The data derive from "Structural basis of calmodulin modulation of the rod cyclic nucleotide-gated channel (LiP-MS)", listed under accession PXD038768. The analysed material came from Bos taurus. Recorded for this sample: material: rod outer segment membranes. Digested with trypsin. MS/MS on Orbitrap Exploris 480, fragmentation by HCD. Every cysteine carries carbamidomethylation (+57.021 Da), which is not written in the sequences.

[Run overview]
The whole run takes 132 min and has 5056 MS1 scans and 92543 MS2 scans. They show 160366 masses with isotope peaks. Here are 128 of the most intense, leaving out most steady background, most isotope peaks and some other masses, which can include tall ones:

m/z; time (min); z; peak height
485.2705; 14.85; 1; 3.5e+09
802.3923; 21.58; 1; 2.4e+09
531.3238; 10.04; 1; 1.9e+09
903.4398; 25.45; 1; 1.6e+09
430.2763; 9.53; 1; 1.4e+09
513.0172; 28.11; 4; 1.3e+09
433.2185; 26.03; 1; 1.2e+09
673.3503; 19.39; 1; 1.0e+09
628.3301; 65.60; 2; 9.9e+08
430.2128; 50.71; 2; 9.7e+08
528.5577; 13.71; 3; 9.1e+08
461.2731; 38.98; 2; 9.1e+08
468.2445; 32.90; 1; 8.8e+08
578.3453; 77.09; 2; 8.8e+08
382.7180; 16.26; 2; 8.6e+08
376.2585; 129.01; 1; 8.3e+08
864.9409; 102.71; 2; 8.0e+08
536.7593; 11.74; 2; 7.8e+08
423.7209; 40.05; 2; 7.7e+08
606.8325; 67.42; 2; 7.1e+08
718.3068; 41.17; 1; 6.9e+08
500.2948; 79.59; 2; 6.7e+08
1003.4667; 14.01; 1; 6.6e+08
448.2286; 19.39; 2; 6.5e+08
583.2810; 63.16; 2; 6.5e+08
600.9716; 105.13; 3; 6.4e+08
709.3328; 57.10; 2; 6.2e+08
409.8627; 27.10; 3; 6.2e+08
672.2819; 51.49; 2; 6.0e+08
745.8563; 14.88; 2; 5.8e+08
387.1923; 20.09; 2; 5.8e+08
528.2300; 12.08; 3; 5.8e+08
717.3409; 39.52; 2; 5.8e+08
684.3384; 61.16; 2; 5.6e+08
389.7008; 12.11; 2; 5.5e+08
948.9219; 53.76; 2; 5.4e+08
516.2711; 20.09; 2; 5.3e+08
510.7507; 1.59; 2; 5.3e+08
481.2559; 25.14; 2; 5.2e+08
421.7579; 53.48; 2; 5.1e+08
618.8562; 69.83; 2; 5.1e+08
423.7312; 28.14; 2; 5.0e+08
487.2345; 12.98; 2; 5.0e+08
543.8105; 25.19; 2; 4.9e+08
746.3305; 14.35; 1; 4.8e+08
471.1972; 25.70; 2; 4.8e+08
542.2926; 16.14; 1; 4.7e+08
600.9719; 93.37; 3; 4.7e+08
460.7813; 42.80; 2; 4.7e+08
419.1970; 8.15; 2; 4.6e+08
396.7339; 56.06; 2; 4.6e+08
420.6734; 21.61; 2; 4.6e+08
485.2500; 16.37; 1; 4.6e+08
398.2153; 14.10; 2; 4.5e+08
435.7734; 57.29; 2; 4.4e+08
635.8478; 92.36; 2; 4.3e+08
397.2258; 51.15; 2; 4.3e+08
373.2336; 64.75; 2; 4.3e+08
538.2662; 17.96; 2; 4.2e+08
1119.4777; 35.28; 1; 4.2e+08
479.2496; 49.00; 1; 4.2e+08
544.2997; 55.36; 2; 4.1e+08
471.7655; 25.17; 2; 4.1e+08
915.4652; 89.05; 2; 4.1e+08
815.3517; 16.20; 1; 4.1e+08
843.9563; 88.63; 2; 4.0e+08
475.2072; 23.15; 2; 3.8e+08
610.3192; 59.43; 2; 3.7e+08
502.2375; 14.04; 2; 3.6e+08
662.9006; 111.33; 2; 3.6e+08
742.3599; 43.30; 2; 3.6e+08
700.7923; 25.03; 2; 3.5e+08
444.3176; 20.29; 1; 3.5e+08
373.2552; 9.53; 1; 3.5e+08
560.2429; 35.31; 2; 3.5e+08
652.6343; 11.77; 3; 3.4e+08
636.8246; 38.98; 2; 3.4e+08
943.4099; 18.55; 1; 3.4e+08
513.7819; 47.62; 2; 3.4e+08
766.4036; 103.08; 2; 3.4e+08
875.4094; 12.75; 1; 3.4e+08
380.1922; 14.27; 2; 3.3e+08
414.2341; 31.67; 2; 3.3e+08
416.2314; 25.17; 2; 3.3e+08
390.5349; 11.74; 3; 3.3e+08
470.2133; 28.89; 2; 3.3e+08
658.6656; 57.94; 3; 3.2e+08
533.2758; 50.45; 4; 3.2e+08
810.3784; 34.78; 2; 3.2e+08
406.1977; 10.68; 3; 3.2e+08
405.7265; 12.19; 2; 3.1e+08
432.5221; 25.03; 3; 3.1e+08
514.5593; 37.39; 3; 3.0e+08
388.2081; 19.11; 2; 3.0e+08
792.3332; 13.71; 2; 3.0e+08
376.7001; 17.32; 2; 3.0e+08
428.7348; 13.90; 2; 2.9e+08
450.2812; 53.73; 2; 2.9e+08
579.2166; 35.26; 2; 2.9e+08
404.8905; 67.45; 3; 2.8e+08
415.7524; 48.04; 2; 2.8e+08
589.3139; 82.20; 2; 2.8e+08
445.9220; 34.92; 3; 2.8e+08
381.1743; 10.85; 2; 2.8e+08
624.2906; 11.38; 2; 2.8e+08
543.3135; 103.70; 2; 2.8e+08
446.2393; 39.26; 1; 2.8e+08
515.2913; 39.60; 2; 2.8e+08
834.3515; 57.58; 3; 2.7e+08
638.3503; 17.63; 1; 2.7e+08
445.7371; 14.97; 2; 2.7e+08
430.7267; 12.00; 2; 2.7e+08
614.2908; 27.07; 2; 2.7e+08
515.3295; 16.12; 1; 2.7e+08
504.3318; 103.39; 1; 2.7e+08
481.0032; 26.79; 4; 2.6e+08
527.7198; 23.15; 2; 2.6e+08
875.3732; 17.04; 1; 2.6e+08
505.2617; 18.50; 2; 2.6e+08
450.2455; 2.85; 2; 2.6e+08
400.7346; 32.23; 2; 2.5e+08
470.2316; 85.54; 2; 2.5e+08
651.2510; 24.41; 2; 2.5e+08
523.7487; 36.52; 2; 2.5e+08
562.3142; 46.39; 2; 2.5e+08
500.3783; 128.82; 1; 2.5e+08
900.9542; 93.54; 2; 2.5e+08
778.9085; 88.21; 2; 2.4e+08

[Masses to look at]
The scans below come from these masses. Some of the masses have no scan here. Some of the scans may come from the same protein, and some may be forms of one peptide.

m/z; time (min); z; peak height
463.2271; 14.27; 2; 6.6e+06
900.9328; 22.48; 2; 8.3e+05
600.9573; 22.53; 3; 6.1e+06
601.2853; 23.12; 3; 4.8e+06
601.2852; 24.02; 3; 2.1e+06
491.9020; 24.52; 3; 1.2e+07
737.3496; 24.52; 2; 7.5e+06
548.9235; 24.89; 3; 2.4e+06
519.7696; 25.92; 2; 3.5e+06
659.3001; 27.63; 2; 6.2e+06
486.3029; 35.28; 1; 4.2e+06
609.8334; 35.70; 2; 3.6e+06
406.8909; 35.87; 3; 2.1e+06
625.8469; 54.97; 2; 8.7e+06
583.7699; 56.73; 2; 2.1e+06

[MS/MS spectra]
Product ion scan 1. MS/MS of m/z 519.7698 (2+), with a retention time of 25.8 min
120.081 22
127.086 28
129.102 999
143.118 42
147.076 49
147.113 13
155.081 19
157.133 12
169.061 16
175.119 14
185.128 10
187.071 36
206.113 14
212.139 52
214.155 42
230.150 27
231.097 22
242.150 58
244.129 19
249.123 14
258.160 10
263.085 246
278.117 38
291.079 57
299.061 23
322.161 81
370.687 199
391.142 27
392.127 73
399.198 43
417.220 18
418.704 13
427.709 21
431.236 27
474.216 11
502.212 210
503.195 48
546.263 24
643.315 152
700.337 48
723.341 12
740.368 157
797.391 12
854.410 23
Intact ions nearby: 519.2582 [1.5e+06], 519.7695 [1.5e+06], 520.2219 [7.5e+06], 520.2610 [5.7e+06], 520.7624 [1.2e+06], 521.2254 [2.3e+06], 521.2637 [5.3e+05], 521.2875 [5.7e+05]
Peaks accounted for: 175.119 (y1 +R); 417.220 (y5); 546.263 (y6 +E); 643.315 (y7 +P); 322.161 (y7^2); 700.337 (y8 +G); 797.391 (y9 +P); 399.198 (y9^2); 854.410 (y10 +G); 427.709 (y10^2); 185.128 (b2 +LA); 242.150 (b3 +G); 418.704 (y10-18^2); 157.133 (a2); 214.155 (a3)
Suggested sequence: LAGPGPEGGGAR 0.99
From: Ankyrin repeat domain 33B (ANKRD33B, E1BQ20)

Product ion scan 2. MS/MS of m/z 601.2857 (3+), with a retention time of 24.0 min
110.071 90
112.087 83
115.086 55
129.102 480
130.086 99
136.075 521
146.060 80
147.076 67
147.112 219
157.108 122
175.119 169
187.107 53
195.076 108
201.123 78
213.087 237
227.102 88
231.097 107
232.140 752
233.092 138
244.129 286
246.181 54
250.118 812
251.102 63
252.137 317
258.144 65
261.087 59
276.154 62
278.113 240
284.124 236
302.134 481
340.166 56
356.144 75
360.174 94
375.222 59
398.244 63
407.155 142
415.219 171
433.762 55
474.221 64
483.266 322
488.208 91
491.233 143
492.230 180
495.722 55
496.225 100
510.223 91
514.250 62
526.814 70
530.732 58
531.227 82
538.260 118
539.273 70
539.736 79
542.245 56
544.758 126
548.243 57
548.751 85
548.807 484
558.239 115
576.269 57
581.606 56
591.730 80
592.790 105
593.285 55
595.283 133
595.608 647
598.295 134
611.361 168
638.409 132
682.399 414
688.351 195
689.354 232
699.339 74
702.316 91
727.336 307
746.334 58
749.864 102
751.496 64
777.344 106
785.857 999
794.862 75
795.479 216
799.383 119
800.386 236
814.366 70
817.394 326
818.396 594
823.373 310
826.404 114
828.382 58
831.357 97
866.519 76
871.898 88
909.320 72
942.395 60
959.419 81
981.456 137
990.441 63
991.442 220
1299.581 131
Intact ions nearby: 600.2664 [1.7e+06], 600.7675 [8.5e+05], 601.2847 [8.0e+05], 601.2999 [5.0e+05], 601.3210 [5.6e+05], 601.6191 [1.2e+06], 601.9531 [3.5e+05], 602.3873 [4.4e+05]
Peaks accounted for: 175.119 (y1 +R); 232.140 (y2 +G); 252.137 (y4^2 +RN(+0.98)); 360.174 (y6^2 +TD); 538.260 (y9^2 +VQE); 746.334 (y13^2); 794.862 (y14^2 +P); 823.373 (y15^2 +G); 598.295 (b6); 727.336 (b7 +E); 826.404 (b8 +V); 1299.581 (b12); 785.857 (b14^2 +RN(+0.98)); 814.366 (b15^2 +G); 157.108 (y1-18); 702.316 (y6-17); 831.357 (y7-17); 959.419 (y8-17); 777.344 (b14-17^2); 699.339 (a7); 595.283 (parent-18^3); 595.608 (parent-17^3); 488.208 (internal TDRN(+0.98)); 112.087 (immonium R-17)
Suggested sequence: RGPSAEEVQETDRN(+0.98)GR 0.99
From: Ankyrin repeat domain 33B (ANKRD33B, E1BQ20)

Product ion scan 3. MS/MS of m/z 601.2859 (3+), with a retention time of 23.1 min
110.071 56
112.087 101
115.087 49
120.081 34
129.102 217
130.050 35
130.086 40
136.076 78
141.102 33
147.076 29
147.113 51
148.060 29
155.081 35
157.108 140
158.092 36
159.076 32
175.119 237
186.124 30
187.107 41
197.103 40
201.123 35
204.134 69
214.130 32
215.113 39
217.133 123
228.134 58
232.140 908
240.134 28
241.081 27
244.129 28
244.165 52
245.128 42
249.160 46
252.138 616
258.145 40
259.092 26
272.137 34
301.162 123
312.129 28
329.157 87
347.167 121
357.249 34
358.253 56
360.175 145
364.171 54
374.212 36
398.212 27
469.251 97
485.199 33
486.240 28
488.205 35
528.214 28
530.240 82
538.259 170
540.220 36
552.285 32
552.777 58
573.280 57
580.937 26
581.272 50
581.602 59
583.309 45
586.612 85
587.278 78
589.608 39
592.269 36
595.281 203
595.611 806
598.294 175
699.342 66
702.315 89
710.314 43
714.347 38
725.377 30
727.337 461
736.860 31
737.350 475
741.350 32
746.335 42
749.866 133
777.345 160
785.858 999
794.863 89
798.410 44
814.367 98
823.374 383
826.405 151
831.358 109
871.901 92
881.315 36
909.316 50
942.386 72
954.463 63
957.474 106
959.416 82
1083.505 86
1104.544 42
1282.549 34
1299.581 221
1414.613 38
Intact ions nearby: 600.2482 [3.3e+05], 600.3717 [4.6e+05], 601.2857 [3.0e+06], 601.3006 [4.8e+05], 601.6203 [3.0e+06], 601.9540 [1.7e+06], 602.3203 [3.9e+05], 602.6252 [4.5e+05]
Same precursor as scan 2. Recurring here: that scan's y1, y2, y4^2, y6^2, y9^2, y13^2, y14^2 and y15^2.
Peaks accounted for: 175.119 (y1 +R); 232.140 (y2 +G); 347.167 (y3 +N(+0.98)); 252.138 (y4^2 +R); 360.175 (y6^2 +TD); 538.259 (y9^2 +VQE); 746.335 (y13^2); 794.863 (y14^2 +P); 530.240 (y14^3); 823.374 (y15^2 +G); 214.130 (b2 +RG); 398.212 (b4 +PS); 469.251 (b5 +A); 598.294 (b6 +E); 727.337 (b7 +E); 364.171 (b7^2); 826.405 (b8 +V); 954.463 (b9 +Q); 1083.505 (b10 +E); 1299.581 (b12 +TD); 785.858 (b14^2 +RN(+0.98)); 814.367 (b15^2 +G); 157.108 (y1-18); 158.092 (y1-17); 215.113 (y2-17); 329.157 (y3-18); 486.240 (y4-17); 702.315 (y6-17); 831.358 (y7-17); 959.416 (y8-17); 197.103 (b2-17); 581.272 (b6-17); 710.314 (b7-17); 1282.549 (b12-17); 777.345 (b14-17^2); 699.342 (a7); 798.410 (a8); 595.281 (parent-18^3); 595.611 (parent-17^3); 155.081 (internal GP); 159.076 (internal SA); 228.134 (internal VQ); 241.081 (internal EE-18); 259.092 (internal EE); 272.137 (internal DR); 112.087 (immonium R-17)
Suggested sequence: RGPSAEEVQETDRN(+0.98)GR 0.99
From: Ankyrin repeat domain 33B (ANKRD33B, E1BQ20)

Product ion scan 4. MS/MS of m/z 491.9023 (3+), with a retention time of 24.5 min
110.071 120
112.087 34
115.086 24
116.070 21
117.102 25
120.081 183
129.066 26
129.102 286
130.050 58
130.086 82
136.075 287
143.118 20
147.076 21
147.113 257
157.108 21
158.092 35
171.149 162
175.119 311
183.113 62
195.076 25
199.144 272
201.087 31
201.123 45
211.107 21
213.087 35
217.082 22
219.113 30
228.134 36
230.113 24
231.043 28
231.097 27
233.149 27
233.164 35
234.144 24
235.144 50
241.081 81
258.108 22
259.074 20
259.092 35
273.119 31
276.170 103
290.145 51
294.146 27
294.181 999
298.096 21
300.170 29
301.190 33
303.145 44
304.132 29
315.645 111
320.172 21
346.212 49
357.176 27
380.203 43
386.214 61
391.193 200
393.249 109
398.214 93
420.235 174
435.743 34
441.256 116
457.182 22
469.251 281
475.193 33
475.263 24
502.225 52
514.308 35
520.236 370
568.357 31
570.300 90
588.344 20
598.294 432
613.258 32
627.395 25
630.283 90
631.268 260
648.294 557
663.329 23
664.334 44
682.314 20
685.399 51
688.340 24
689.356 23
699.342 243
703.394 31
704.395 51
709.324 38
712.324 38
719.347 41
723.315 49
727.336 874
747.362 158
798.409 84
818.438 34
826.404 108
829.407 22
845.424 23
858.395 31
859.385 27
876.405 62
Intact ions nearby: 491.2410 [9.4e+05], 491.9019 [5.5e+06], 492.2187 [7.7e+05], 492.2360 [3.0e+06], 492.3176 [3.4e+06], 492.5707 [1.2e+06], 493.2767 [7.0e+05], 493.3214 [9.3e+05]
Relative to scan 2, this peptide measures about 328.15 Da lighter. Recurring here: that scan's b6, b7, b8 and y1.
Peaks accounted for: 175.119 (y1 +R); 290.145 (y2 +D); 391.193 (y3 +T); 520.236 (y4 +E); 648.294 (y5 +Q); 747.362 (y6 +V); 876.405 (y7 +E); 398.214 (b4); 469.251 (b5 +A); 598.294 (b6 +E); 727.336 (b7 +E); 826.404 (b8 +V); 157.108 (y1-18); 158.092 (y1-17); 273.119 (y2-17); 502.225 (y4-18); 630.283 (y5-18); 631.268 (y5-17); 315.645 (y5-18^2); 858.395 (y7-18); 859.385 (y7-17); 380.203 (b4-18); 709.324 (b7-18); 441.256 (a5); 570.300 (a6); 699.342 (a7); 798.409 (a8); 201.087 (internal AE); 213.087 (internal ET-18); 217.082 (internal TD); 228.134 (internal VQ); 230.113 (internal QE-28); 231.097 (internal ET); 241.081 (internal EE-18); 258.108 (internal QE); 259.092 (internal EE); 357.176 (internal EVQ); 112.087 (immonium R-17)
Suggested sequence: RGPSAEEVQETDR 0.99
From: Ankyrin repeat domain 33B (ANKRD33B, E1BQ20)

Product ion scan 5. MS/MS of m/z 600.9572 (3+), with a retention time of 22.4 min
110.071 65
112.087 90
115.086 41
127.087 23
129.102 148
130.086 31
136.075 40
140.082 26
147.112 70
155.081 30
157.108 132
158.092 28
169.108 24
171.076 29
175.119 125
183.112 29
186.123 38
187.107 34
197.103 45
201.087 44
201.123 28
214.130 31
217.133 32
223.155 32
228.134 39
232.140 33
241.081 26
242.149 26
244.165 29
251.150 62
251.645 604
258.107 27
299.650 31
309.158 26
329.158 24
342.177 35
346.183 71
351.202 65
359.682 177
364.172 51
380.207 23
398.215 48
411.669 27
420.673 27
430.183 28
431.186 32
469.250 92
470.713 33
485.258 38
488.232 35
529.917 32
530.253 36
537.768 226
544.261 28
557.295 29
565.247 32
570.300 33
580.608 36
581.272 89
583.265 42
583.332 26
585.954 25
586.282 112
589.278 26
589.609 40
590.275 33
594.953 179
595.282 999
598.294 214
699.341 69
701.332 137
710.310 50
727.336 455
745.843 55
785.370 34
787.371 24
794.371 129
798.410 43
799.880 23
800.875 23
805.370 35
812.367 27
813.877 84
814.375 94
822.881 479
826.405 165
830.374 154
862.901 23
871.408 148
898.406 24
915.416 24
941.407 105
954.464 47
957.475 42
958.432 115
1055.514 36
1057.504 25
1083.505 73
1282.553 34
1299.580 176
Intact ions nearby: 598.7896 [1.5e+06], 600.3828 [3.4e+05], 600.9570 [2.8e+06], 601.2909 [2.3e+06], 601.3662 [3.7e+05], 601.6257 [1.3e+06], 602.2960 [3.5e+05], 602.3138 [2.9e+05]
Relative to scan 2, the neutral mass is about 0.99 Da lighter. Shared peaks include scan 2's b6, b7, b8, b12, y1 and y2. Shifted by that mass, divided by the ion's charge: that scan's b14^2 to 785.370, b15^2 to 813.877, y4^2 to 251.645, y6^2 to 359.682, y9^2 to 537.768.
Peaks accounted for: 175.119 (y1 +R); 232.140 (y2 +G); 346.183 (y3 +N); 251.645 (y4^2 +R); 309.158 (y5^2 +D); 359.682 (y6^2 +T); 488.232 (y8^2 +QE); 537.768 (y9^2 +V); 745.843 (y13^2); 794.371 (y14^2 +P); 529.917 (y14^3); 822.881 (y15^2 +G); 214.130 (b2 +RG); 398.215 (b4 +PS); 469.250 (b5 +A); 598.294 (b6 +E); 299.650 (b6^2); 727.336 (b7 +E); 364.172 (b7^2); 826.405 (b8 +V); 954.464 (b9 +Q); 1083.505 (b10 +E); 1299.580 (b12 +TD); 785.370 (b14^2 +RN); 813.877 (b15^2 +G); 157.108 (y1-18); 158.092 (y1-17); 329.158 (y3-17); 485.258 (y4-17); 701.332 (y6-17); 830.374 (y7-17); 958.432 (y8-17); 1057.504 (y9-17); 814.375 (y15-17^2); 197.103 (b2-17); 380.207 (b4-18); 581.272 (b6-17); 710.310 (b7-17); 1282.553 (b12-17); 805.370 (b15-17^2); 570.300 (a6); 699.341 (a7); 798.410 (a8); 1055.514 (a10); 594.953 (parent-18^3); 595.282 (parent-17^3); 127.087 (internal GP-28); 155.081 (internal GP); 201.087 (internal AE); 228.134 (internal VQ); 258.107 (internal QE); 112.087 (immonium R-17); 530.253 (y14^3 M+1)
Suggested sequence: RGPSAEEVQETDRNGR 0.99
From: Ankyrin repeat domain 33B (ANKRD33B, E1BQ20)

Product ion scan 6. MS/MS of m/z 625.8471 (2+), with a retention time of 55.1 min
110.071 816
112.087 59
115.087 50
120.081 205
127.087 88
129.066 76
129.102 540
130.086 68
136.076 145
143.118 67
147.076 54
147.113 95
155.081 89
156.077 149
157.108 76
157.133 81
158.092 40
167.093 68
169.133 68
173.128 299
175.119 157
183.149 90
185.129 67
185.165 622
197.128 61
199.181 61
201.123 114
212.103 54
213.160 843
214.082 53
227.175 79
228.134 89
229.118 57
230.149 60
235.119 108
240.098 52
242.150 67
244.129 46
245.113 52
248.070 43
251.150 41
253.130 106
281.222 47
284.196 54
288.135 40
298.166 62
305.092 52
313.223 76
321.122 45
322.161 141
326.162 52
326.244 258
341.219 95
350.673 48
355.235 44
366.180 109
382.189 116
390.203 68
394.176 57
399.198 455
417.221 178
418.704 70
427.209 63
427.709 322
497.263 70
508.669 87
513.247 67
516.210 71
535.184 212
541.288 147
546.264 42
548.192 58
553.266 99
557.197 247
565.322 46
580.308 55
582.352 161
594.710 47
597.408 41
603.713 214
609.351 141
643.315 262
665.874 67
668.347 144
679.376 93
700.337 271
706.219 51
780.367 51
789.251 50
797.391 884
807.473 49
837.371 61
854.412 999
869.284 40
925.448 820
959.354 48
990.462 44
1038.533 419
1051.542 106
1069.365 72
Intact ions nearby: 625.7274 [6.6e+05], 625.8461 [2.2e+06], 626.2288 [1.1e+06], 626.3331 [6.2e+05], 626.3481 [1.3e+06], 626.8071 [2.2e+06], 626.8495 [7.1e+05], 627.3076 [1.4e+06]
Against scan 1, this peptide measures about 212.15 Da heavier. The peaks in common include scan 1's y6, y7, y7^2, y8, y9, y9^2, y10 and y10^2.
Peaks accounted for: 175.119 (y1 +R); 417.221 (y5); 546.264 (y6 +E); 643.315 (y7 +P); 322.161 (y7^2); 700.337 (y8 +G); 350.673 (y8^2); 797.391 (y9 +P); 399.198 (y9^2); 854.412 (y10 +G); 427.709 (y10^2); 925.448 (y11 +A); 1038.533 (y12 +L); 213.160 (b2 +VL); 326.244 (b3 +L); 157.108 (y1-18); 158.092 (y1-17); 780.367 (y9-17); 418.704 (y10-18^2); 185.165 (a2); 127.087 (internal GP-28); 129.066 (internal AG); 155.081 (internal GP); 157.133 (internal LA-28); 185.129 (internal LA); 199.181 (internal LL-28); 212.103 (internal GPG); 227.175 (internal LL); 242.150 (internal LAG); 355.235 (internal LLAG); 112.087 (immonium R-17)
Suggested sequence: VLLAGPGPEGGGAR 0.99
From: Ankyrin repeat domain 33B (ANKRD33B, E1BQ20)

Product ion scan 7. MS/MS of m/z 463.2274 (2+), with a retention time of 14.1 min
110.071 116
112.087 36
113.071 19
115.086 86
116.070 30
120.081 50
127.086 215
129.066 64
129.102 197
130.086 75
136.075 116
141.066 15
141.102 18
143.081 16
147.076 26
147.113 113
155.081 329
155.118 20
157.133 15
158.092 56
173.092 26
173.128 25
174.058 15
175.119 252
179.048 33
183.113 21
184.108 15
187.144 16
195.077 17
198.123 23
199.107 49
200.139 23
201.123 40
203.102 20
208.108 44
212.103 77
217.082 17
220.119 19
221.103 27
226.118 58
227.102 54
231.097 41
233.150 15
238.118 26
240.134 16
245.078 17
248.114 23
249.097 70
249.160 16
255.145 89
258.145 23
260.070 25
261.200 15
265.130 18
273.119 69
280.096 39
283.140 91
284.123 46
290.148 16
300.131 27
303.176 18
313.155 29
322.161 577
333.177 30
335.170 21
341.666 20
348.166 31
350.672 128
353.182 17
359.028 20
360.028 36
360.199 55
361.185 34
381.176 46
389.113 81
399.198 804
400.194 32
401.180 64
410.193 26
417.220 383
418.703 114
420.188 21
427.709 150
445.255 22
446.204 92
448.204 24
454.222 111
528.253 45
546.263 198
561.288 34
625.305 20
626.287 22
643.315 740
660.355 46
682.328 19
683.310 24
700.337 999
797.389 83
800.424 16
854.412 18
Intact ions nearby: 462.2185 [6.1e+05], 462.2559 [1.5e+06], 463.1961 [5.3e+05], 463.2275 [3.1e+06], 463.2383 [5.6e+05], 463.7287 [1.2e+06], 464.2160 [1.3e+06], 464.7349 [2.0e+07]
Against scan 1, the neutral mass is about 113.08 Da lighter. Recurring here: scan 1's y6, y7, y7^2, y8, y9, y9^2, y10 and y10^2. Moved by the same mass: that scan's b3 to 129.066 (b2 here).
Peaks accounted for: 175.119 (y1 +R); 303.176 (y3 +GA); 360.199 (y4 +G); 417.220 (y5 +G); 546.263 (y6 +E); 643.315 (y7 +P); 322.161 (y7^2); 700.337 (y8 +G); 350.672 (y8^2); 797.389 (y9 +P); 399.198 (y9^2); 854.412 (y10 +G); 427.709 (y10^2); 129.066 (b2 +AG); 226.118 (b3 +P); 283.140 (b4 +G); 158.092 (y1-17); 400.194 (y5-17); 528.253 (y6-18); 625.305 (y7-18); 626.287 (y7-17); 313.155 (y7-18^2); 682.328 (y8-18); 683.310 (y8-17); 341.666 (y8-18^2); 418.703 (y10-18^2); 208.108 (b3-18); 265.130 (b4-18); 198.123 (a3); 255.145 (a4); 454.222 (parent-18^2); 127.086 (internal GP-28); 155.081 (internal GP); 199.107 (internal PE-28); 212.103 (internal GPG); 227.102 (internal PE); 284.123 (internal GPE); 381.176 (internal PGPE); 112.087 (immonium R-17)
Suggested sequence: AGPGPEGGGAR 0.99
From: Ankyrin repeat domain 33B (ANKRD33B, E1BQ20)

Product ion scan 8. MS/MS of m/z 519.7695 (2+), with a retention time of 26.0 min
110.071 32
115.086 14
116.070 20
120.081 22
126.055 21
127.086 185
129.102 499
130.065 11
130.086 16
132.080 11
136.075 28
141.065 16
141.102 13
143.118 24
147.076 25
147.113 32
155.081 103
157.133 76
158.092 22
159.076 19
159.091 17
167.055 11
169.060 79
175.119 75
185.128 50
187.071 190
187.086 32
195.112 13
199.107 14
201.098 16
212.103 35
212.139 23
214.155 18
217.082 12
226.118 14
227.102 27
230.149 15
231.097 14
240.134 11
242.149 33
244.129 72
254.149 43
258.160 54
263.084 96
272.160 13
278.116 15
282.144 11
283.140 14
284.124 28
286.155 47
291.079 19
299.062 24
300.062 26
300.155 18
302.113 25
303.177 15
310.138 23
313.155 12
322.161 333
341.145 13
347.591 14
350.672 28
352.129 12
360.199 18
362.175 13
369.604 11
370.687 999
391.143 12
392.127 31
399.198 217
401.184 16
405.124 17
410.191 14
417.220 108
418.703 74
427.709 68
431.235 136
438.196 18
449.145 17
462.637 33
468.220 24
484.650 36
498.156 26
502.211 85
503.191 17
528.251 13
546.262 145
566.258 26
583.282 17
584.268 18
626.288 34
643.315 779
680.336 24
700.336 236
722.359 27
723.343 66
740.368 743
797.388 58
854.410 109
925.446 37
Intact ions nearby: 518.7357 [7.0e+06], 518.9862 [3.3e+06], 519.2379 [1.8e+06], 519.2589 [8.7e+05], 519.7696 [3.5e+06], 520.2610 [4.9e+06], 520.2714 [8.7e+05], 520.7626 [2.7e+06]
The same precursor as scan 1 and at about the same time. Shared peaks include that scan's y6, y7, y7^2, y8, y9, y9^2, y10 and y10^2.
Peaks accounted for: 175.119 (y1 +R); 303.177 (y3 +GA); 360.199 (y4 +G); 417.220 (y5 +G); 546.262 (y6 +E); 643.315 (y7 +P); 322.161 (y7^2); 700.336 (y8 +G); 350.672 (y8^2); 797.388 (y9 +P); 399.198 (y9^2); 854.410 (y10 +G); 427.709 (y10^2); 925.446 (y11 +A); 185.128 (b2 +LA); 242.149 (b3 +G); 158.092 (y1-17); 528.251 (y6-18); 626.288 (y7-17); 313.155 (y7-18^2); 418.703 (y10-18^2); 157.133 (a2); 214.155 (a3); 212.103 (internal GPG); 226.118 (internal AGP); 283.140 (internal AGPG); 284.124 (internal GPE); 341.145 (internal GPEG); 438.196 (internal PGPEG)
Suggested sequence: LAGPGPEGGGAR 0.99
From: Ankyrin repeat domain 33B (ANKRD33B, E1BQ20)

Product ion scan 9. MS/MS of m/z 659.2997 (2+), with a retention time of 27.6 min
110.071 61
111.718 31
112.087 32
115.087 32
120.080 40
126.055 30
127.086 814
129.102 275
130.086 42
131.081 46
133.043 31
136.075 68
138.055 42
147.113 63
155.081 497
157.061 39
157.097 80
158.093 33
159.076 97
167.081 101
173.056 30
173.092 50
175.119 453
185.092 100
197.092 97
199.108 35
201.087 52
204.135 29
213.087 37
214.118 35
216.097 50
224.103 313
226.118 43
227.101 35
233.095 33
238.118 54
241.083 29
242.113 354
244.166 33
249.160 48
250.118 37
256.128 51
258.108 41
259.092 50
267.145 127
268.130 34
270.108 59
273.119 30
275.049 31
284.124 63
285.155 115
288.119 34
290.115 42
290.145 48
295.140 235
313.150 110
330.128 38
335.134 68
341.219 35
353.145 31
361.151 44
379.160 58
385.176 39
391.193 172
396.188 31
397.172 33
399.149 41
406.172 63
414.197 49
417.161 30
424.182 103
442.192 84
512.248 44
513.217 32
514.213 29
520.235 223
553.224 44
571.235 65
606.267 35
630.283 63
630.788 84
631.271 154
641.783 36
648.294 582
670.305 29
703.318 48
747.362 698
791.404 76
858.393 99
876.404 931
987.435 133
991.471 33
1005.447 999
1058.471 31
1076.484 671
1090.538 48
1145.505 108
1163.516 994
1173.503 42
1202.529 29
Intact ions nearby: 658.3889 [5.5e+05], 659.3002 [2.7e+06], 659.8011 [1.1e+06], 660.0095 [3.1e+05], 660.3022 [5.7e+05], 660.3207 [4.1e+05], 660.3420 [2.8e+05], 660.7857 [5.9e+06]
Relative to scan 4, this peptide measures about 156.10 Da lighter. Recurring here: that scan's y1, y2, y3, y4, y5, y6 and y7. Moved by the same mass: scan 4's b4 to 242.113 (b3 here), b5 to 313.150 (b4 here), b6 to 442.192 (b5 here), b7 to 571.235 (b6 here), b8 to 670.305 (b7 here).
Peaks accounted for: 175.119 (y1 +R); 290.145 (y2 +D); 391.193 (y3 +T); 520.235 (y4 +E); 648.294 (y5 +Q); 747.362 (y6 +V); 876.404 (y7 +E); 1005.447 (y8 +E); 1076.484 (y9 +A); 1163.516 (y10 +S); 630.788 (y11^2 +P); 155.081 (b2 +GP); 242.113 (b3 +S); 313.150 (b4 +A); 442.192 (b5 +E); 571.235 (b6 +E); 670.305 (b7 +V); 158.093 (y1-17); 273.119 (y2-17); 630.283 (y5-18); 631.271 (y5-17); 858.393 (y7-18); 987.435 (y8-18); 1058.471 (y9-18); 1145.505 (y10-18); 224.103 (b3-18); 295.140 (b4-18); 424.182 (b5-18); 553.224 (b6-18); 127.086 (a2); 214.118 (a3); 285.155 (a4); 414.197 (a5); 131.081 (internal SA-28); 157.097 (internal PS-28); 159.076 (internal SA); 167.081 (internal PS-18); 173.092 (internal AE-28); 185.092 (internal PS); 201.087 (internal AE); 238.118 (internal PSA-18); 241.083 (internal EE-18); 256.128 (internal PSA); 258.108 (internal QE); 259.092 (internal EE); 270.108 (internal SAE-18); 288.119 (internal SAE); 330.128 (internal AEE); 417.161 (internal SAEE); 514.213 (internal PSAEE); 112.087 (immonium R-17)
Suggested sequence: GPSAEEVQETDR 0.99
From: Ankyrin repeat domain 33B (ANKRD33B, E1BQ20)

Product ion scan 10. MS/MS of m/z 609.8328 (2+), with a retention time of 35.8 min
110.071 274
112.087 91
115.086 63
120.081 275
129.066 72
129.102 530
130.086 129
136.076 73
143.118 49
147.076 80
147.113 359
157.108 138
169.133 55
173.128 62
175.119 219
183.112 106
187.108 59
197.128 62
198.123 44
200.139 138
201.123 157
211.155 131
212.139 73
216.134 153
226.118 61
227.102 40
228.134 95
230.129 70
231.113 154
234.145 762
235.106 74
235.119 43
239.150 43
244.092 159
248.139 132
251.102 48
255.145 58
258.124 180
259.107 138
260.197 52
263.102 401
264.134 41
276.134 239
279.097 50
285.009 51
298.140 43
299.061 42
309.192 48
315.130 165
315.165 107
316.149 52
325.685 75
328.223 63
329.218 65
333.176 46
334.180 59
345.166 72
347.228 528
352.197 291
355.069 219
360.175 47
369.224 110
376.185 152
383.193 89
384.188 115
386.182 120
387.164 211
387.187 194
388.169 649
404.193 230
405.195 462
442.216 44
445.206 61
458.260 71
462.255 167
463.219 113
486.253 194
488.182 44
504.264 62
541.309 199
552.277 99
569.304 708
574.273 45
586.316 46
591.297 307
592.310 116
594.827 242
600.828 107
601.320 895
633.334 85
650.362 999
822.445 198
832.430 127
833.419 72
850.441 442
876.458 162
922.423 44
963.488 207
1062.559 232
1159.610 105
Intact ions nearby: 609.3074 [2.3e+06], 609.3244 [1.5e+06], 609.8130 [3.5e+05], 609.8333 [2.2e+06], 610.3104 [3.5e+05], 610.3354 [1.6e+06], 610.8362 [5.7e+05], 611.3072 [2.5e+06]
Peaks accounted for: 175.119 (y1 +R); 369.224 (y3 +PP); 650.362 (y6 +PPS); 325.685 (y6^2); 876.458 (y8 +PE); 963.488 (y9 +S); 1062.559 (y10 +V); 569.304 (b5); 850.441 (b8 +PPS); 157.108 (y1-18); 255.145 (y2-17); 352.197 (y3-17); 633.334 (y6-17); 239.150 (b2-17); 552.277 (b5-17); 832.430 (b8-18); 833.419 (b8-17); 541.309 (a5); 822.445 (a8); 600.828 (parent-18^2); 601.320 (parent-17^2); 112.087 (immonium R-17)
Suggested sequence: RVSPEPPSPPR 0.99
From: Ankyrin repeat domain 33B (ANKRD33B, E1BQ20)

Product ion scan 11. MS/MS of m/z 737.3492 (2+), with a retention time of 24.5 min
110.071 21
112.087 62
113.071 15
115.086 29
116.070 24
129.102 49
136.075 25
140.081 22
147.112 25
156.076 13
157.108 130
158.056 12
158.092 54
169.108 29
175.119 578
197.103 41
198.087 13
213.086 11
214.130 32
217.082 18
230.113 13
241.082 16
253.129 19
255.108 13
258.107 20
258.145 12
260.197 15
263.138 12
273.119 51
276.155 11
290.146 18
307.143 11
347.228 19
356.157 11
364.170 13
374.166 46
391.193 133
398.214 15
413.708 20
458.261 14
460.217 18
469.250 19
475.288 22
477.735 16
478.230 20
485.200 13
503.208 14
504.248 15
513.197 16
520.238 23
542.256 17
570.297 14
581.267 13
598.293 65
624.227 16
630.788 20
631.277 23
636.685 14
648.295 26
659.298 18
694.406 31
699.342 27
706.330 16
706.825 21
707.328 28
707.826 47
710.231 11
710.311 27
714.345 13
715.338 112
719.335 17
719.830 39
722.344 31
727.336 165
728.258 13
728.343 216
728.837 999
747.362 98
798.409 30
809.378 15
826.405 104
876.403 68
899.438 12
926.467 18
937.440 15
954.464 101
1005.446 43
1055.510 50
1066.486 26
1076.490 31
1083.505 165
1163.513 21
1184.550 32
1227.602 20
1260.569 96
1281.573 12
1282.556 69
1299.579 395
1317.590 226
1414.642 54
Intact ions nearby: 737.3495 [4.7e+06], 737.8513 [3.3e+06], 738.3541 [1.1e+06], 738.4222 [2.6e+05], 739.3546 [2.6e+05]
Same neutral mass as scan 4, at another charge and at about the same time. Recurring here: that scan's b8, y1, y2, y3, y4, y5, y6 and y7.
Peaks accounted for: 175.119 (y1 +R); 290.146 (y2 +D); 391.193 (y3 +T); 520.238 (y4 +E); 648.295 (y5 +Q); 747.362 (y6 +V); 876.403 (y7 +E); 1005.446 (y8 +E); 1076.490 (y9 +A); 1163.513 (y10 +S); 1260.569 (y11 +P); 630.788 (y11^2); 1317.590 (y12 +G); 659.298 (y12^2); 214.130 (b2 +RG); 398.214 (b4 +PS); 469.250 (b5 +A); 598.293 (b6 +E); 727.336 (b7 +E); 364.170 (b7^2); 826.405 (b8 +V); 413.708 (b8^2); 954.464 (b9 +Q); 477.735 (b9^2); 1083.505 (b10 +E); 542.256 (b10^2); 1184.550 (b11 +T); 1299.579 (b12 +D); 157.108 (y1-18); 158.092 (y1-17); 273.119 (y2-17); 374.166 (y3-17); 503.208 (y4-17); 197.103 (b2-17); 581.267 (b6-17); 710.311 (b7-17); 809.378 (b8-17); 937.440 (b9-17); 1066.486 (b10-17); 1281.573 (b12-18); 1282.556 (b12-17); 570.297 (a6); 699.342 (a7); 798.409 (a8); 926.467 (a9); 1055.510 (a10); 728.343 (parent-18^2); 728.837 (parent-17^2); 217.082 (internal TD); 230.113 (internal QE-28); 258.107 (internal QE); 112.087 (immonium R-17)
Suggested sequence: RGPSAEEVQETDR 0.99
From: Ankyrin repeat domain 33B (ANKRD33B, E1BQ20)

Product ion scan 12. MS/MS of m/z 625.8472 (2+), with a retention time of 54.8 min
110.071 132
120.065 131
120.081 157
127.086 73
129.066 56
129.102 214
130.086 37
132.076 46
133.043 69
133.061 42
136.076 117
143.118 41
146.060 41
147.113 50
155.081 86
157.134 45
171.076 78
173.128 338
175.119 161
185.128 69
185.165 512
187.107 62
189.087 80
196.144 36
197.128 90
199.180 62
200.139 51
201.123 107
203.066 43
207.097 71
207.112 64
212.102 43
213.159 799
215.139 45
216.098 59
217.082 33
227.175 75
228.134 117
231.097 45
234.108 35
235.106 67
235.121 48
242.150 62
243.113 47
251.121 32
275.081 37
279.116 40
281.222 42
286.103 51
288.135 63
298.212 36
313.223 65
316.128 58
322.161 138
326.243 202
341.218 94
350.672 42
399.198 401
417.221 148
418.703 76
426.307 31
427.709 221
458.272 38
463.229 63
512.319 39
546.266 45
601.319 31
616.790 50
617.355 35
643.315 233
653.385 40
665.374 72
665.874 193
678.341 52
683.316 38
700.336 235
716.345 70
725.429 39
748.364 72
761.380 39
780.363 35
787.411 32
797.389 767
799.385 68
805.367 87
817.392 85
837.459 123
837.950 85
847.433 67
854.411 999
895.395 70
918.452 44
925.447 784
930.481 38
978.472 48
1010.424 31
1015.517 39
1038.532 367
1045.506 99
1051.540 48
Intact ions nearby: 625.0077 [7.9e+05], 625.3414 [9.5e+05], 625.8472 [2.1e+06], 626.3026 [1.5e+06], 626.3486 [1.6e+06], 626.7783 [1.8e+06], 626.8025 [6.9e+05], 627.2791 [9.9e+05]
The same precursor as scan 6 and at about the same time. The peaks in common include scan 6's y8, y8^2, y9, y9^2, y10, y10^2, y11 and y12.
Peaks accounted for: 175.119 (y1 +R); 417.221 (y5); 546.266 (y6 +E); 643.315 (y7 +P); 322.161 (y7^2); 700.336 (y8 +G); 350.672 (y8^2); 797.389 (y9 +P); 399.198 (y9^2); 854.411 (y10 +G); 427.709 (y10^2); 925.447 (y11 +A); 463.229 (y11^2); 1038.532 (y12 +L); 213.159 (b2 +VL); 326.243 (b3 +L); 683.316 (y8-17); 780.363 (y9-17); 418.703 (y10-18^2); 185.165 (a2); 127.086 (internal GP-28); 129.066 (internal AG); 155.081 (internal GP); 157.134 (internal LA-28); 185.128 (internal LA); 199.180 (internal LL-28); 212.102 (internal GPG); 227.175 (internal LL); 242.150 (internal LAG); 298.212 (internal LLA)
Suggested sequence: VLLAGPGPEGGGAR 0.99
From: Ankyrin repeat domain 33B (ANKRD33B, E1BQ20)

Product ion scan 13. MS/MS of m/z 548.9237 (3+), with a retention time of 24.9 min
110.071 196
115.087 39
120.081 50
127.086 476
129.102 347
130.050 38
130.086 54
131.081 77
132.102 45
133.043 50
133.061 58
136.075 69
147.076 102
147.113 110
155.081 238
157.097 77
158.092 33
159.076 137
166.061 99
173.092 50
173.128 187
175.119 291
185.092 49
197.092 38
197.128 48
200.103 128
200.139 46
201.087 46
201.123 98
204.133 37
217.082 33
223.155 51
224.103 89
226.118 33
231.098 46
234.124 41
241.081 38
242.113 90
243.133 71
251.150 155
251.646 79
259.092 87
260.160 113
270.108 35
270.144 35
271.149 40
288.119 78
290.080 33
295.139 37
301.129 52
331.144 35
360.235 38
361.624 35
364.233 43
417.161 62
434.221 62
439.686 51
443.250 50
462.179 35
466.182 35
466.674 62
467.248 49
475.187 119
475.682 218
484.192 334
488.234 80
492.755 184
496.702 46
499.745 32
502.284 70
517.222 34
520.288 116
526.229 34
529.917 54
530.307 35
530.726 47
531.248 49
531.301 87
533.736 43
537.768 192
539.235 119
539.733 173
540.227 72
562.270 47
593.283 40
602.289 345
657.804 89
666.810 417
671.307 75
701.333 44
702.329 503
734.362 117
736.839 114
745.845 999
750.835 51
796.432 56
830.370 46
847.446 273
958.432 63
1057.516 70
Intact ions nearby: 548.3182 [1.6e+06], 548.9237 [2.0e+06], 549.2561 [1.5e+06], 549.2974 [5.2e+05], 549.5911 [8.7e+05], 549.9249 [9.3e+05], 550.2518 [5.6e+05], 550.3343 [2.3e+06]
Relative to scan 5, this peptide measures about 156.10 Da lighter. The peaks in common include scan 5's y1, y4^2, y8^2, y9^2, y13^2 and y14^3. Shifted by that mass: scan 5's b4 to 242.113 (b3 here).
Peaks accounted for: 175.119 (y1 +R); 502.284 (y4 +RNG); 251.646 (y4^2); 488.234 (y8^2); 537.768 (y9^2 +V); 602.289 (y10^2 +E); 666.810 (y11^2 +E); 702.329 (y12^2 +A); 745.845 (y13^2 +S); 529.917 (y14^3 +P); 155.081 (b2 +GP); 242.113 (b3 +S); 158.092 (y1-17); 243.133 (y4-17^2); 701.333 (y6-17); 830.370 (y7-17); 958.432 (y8-17); 593.283 (y10-18^2); 657.804 (y11-18^2); 736.839 (y13-18^2); 224.103 (b3-18); 295.139 (b4-18); 127.086 (a2); 131.081 (internal SA-28); 157.097 (internal PS-28); 159.076 (internal SA); 173.092 (internal AE-28); 185.092 (internal PS); 201.087 (internal AE); 217.082 (internal TD); 231.098 (internal ET); 241.081 (internal EE-18); 259.092 (internal EE); 270.108 (internal SAE-18); 271.149 (internal RN); 288.119 (internal SAE); 417.161 (internal SAEE)
Suggested sequence: GPSAEEVQETDRNGR 0.99
From: Ankyrin repeat domain 33B (ANKRD33B, E1BQ20)

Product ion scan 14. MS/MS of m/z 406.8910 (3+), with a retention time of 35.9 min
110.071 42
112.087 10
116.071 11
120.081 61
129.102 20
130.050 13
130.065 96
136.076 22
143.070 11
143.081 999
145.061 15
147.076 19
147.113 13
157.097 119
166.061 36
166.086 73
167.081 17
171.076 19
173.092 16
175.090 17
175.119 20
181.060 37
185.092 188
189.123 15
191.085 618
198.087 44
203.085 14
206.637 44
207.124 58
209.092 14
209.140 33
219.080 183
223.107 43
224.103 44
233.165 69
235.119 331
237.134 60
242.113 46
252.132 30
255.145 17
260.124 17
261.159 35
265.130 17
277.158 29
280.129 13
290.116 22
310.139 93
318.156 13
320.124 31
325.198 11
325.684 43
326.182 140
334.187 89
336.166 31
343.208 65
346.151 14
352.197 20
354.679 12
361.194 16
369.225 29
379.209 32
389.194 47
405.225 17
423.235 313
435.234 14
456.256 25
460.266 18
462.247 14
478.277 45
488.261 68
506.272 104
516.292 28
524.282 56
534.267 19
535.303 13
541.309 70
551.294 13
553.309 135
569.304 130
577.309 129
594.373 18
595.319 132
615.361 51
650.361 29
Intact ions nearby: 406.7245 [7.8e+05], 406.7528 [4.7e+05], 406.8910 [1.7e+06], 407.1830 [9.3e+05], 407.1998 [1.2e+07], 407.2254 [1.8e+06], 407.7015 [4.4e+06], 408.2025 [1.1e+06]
The same neutral mass as scan 10, at another charge and at about the same time. Shared peaks include that scan's b5, y1, y3, y6 and y6^2.
Peaks accounted for: 175.119 (y1 +R); 369.225 (y3 +PP); 456.256 (y4 +S); 553.309 (y5 +P); 277.158 (y5^2); 650.361 (y6 +P); 325.684 (y6^2); 343.208 (b3 +RVS); 569.304 (b5 +PE); 255.145 (y2-17); 352.197 (y3-17); 535.303 (y5-18); 120.081 (b2-17^2); 325.198 (b3-18); 326.182 (b3-17); 423.235 (b4-17); 551.294 (b5-18); 541.309 (a5); 112.087 (immonium R-17)
Suggested sequence: RVSPEPPSPPR 0.99
From: Ankyrin repeat domain 33B (ANKRD33B, E1BQ20)

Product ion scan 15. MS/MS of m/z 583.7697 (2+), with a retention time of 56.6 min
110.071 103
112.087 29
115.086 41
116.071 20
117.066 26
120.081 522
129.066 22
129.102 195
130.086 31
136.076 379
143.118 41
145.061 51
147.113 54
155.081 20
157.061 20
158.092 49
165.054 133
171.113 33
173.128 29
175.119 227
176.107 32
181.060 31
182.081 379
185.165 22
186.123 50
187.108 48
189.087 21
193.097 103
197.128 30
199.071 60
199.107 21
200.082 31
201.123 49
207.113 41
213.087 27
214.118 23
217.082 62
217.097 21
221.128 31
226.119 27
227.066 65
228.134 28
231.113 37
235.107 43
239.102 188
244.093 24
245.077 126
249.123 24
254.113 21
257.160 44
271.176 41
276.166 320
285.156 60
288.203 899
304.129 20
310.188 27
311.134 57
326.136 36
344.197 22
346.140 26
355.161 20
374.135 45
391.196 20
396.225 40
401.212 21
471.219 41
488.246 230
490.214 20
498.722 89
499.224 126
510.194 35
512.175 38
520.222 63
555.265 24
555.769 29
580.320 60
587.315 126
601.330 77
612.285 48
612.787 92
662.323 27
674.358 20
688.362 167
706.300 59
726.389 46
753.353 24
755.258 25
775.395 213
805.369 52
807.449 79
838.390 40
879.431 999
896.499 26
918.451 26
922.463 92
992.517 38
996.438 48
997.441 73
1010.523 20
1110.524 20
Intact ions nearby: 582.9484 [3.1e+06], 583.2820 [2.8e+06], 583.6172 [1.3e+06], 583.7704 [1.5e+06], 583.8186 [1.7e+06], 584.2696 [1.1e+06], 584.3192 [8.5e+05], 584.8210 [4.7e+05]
Peaks accounted for: 175.119 (y1 +R); 276.166 (y2 +T); 391.196 (y3 +D); 488.246 (y4 +P); 601.330 (y5 +L); 688.362 (y6 +S); 775.395 (y7 +S); 922.463 (y8 +F); 245.077 (b2 +ED); 158.092 (y1-17); 471.219 (y4-17); 227.066 (b2-18); 374.135 (b3-18); 217.082 (a2); 112.087 (immonium R-17); 120.081 (immonium F)
Suggested sequence: EDFSSLPDTR 0.99
From: Ankyrin repeat domain 33B (ANKRD33B, E1BQ20)

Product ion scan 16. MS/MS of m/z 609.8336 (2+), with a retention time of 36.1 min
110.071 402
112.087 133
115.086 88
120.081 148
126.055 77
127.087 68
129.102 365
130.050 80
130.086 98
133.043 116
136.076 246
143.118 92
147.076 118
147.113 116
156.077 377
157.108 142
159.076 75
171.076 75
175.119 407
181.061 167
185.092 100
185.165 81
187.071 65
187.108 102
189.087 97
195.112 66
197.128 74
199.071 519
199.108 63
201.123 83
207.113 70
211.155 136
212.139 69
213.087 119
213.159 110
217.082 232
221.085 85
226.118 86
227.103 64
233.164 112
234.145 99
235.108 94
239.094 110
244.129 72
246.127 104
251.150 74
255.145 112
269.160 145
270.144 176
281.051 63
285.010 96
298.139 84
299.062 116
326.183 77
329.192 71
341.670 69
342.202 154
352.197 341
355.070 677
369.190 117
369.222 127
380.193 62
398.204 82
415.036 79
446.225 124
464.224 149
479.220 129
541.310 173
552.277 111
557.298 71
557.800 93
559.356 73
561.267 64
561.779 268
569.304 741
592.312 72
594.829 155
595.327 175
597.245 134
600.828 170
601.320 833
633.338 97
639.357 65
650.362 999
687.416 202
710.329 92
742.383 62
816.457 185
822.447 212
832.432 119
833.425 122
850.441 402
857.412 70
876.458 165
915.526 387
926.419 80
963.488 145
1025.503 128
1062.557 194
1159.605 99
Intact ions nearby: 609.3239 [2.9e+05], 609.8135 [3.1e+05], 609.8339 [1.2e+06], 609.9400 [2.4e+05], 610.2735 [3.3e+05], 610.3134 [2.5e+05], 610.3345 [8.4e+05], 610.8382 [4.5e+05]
Same neutral mass as scan 14, in a different charge state and at about the same time. Recurring here: that scan's b5, y1, y3 and y6.
Peaks accounted for: 175.119 (y1 +R); 369.222 (y3 +PP); 650.362 (y6 +PPS); 876.458 (y8 +PE); 963.488 (y9 +S); 1062.557 (y10 +V); 569.304 (b5); 850.441 (b8 +PPS); 157.108 (y1-18); 255.145 (y2-17); 352.197 (y3-17); 633.338 (y6-17); 326.183 (b3-17); 552.277 (b5-17); 832.432 (b8-18); 541.310 (a5); 822.447 (a8); 600.828 (parent-18^2); 601.320 (parent-17^2); 112.087 (immonium R-17)
Suggested sequence: RVSPEPPSPPR 0.99
From: Ankyrin repeat domain 33B (ANKRD33B, E1BQ20)

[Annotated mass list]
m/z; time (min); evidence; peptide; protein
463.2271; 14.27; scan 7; AGPGPEGGGAR; ANKRD33B
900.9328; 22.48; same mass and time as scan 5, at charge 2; RGPSAEEVQETDRNGR; ANKRD33B
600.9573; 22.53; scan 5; RGPSAEEVQETDRNGR; ANKRD33B
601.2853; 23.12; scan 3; RGPSAEEVQETDRN(+0.98)GR; ANKRD33B
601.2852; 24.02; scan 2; RGPSAEEVQETDRN(+0.98)GR; ANKRD33B
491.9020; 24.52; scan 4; RGPSAEEVQETDR; ANKRD33B
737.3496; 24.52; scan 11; RGPSAEEVQETDR; ANKRD33B
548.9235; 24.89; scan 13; GPSAEEVQETDRNGR; ANKRD33B
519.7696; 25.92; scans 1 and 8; LAGPGPEGGGAR; ANKRD33B
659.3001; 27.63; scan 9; GPSAEEVQETDR; ANKRD33B
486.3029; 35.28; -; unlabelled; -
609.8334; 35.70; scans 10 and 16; RVSPEPPSPPR; ANKRD33B
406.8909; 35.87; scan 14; RVSPEPPSPPR; ANKRD33B
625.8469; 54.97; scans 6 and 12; VLLAGPGPEGGGAR; ANKRD33B
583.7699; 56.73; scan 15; EDFSSLPDTR; ANKRD33B

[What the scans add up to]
- Scans 1, 2, 3, 4, 5, 6, 7, 8, 9, 10, 11, 12, 13, 14, 15 and 16: 9 peptides of Ankyrin repeat domain 33B (ANKRD33B, E1BQ20). These scans cover residues 2-26, 41-50 and 107-122 of its 488 residues.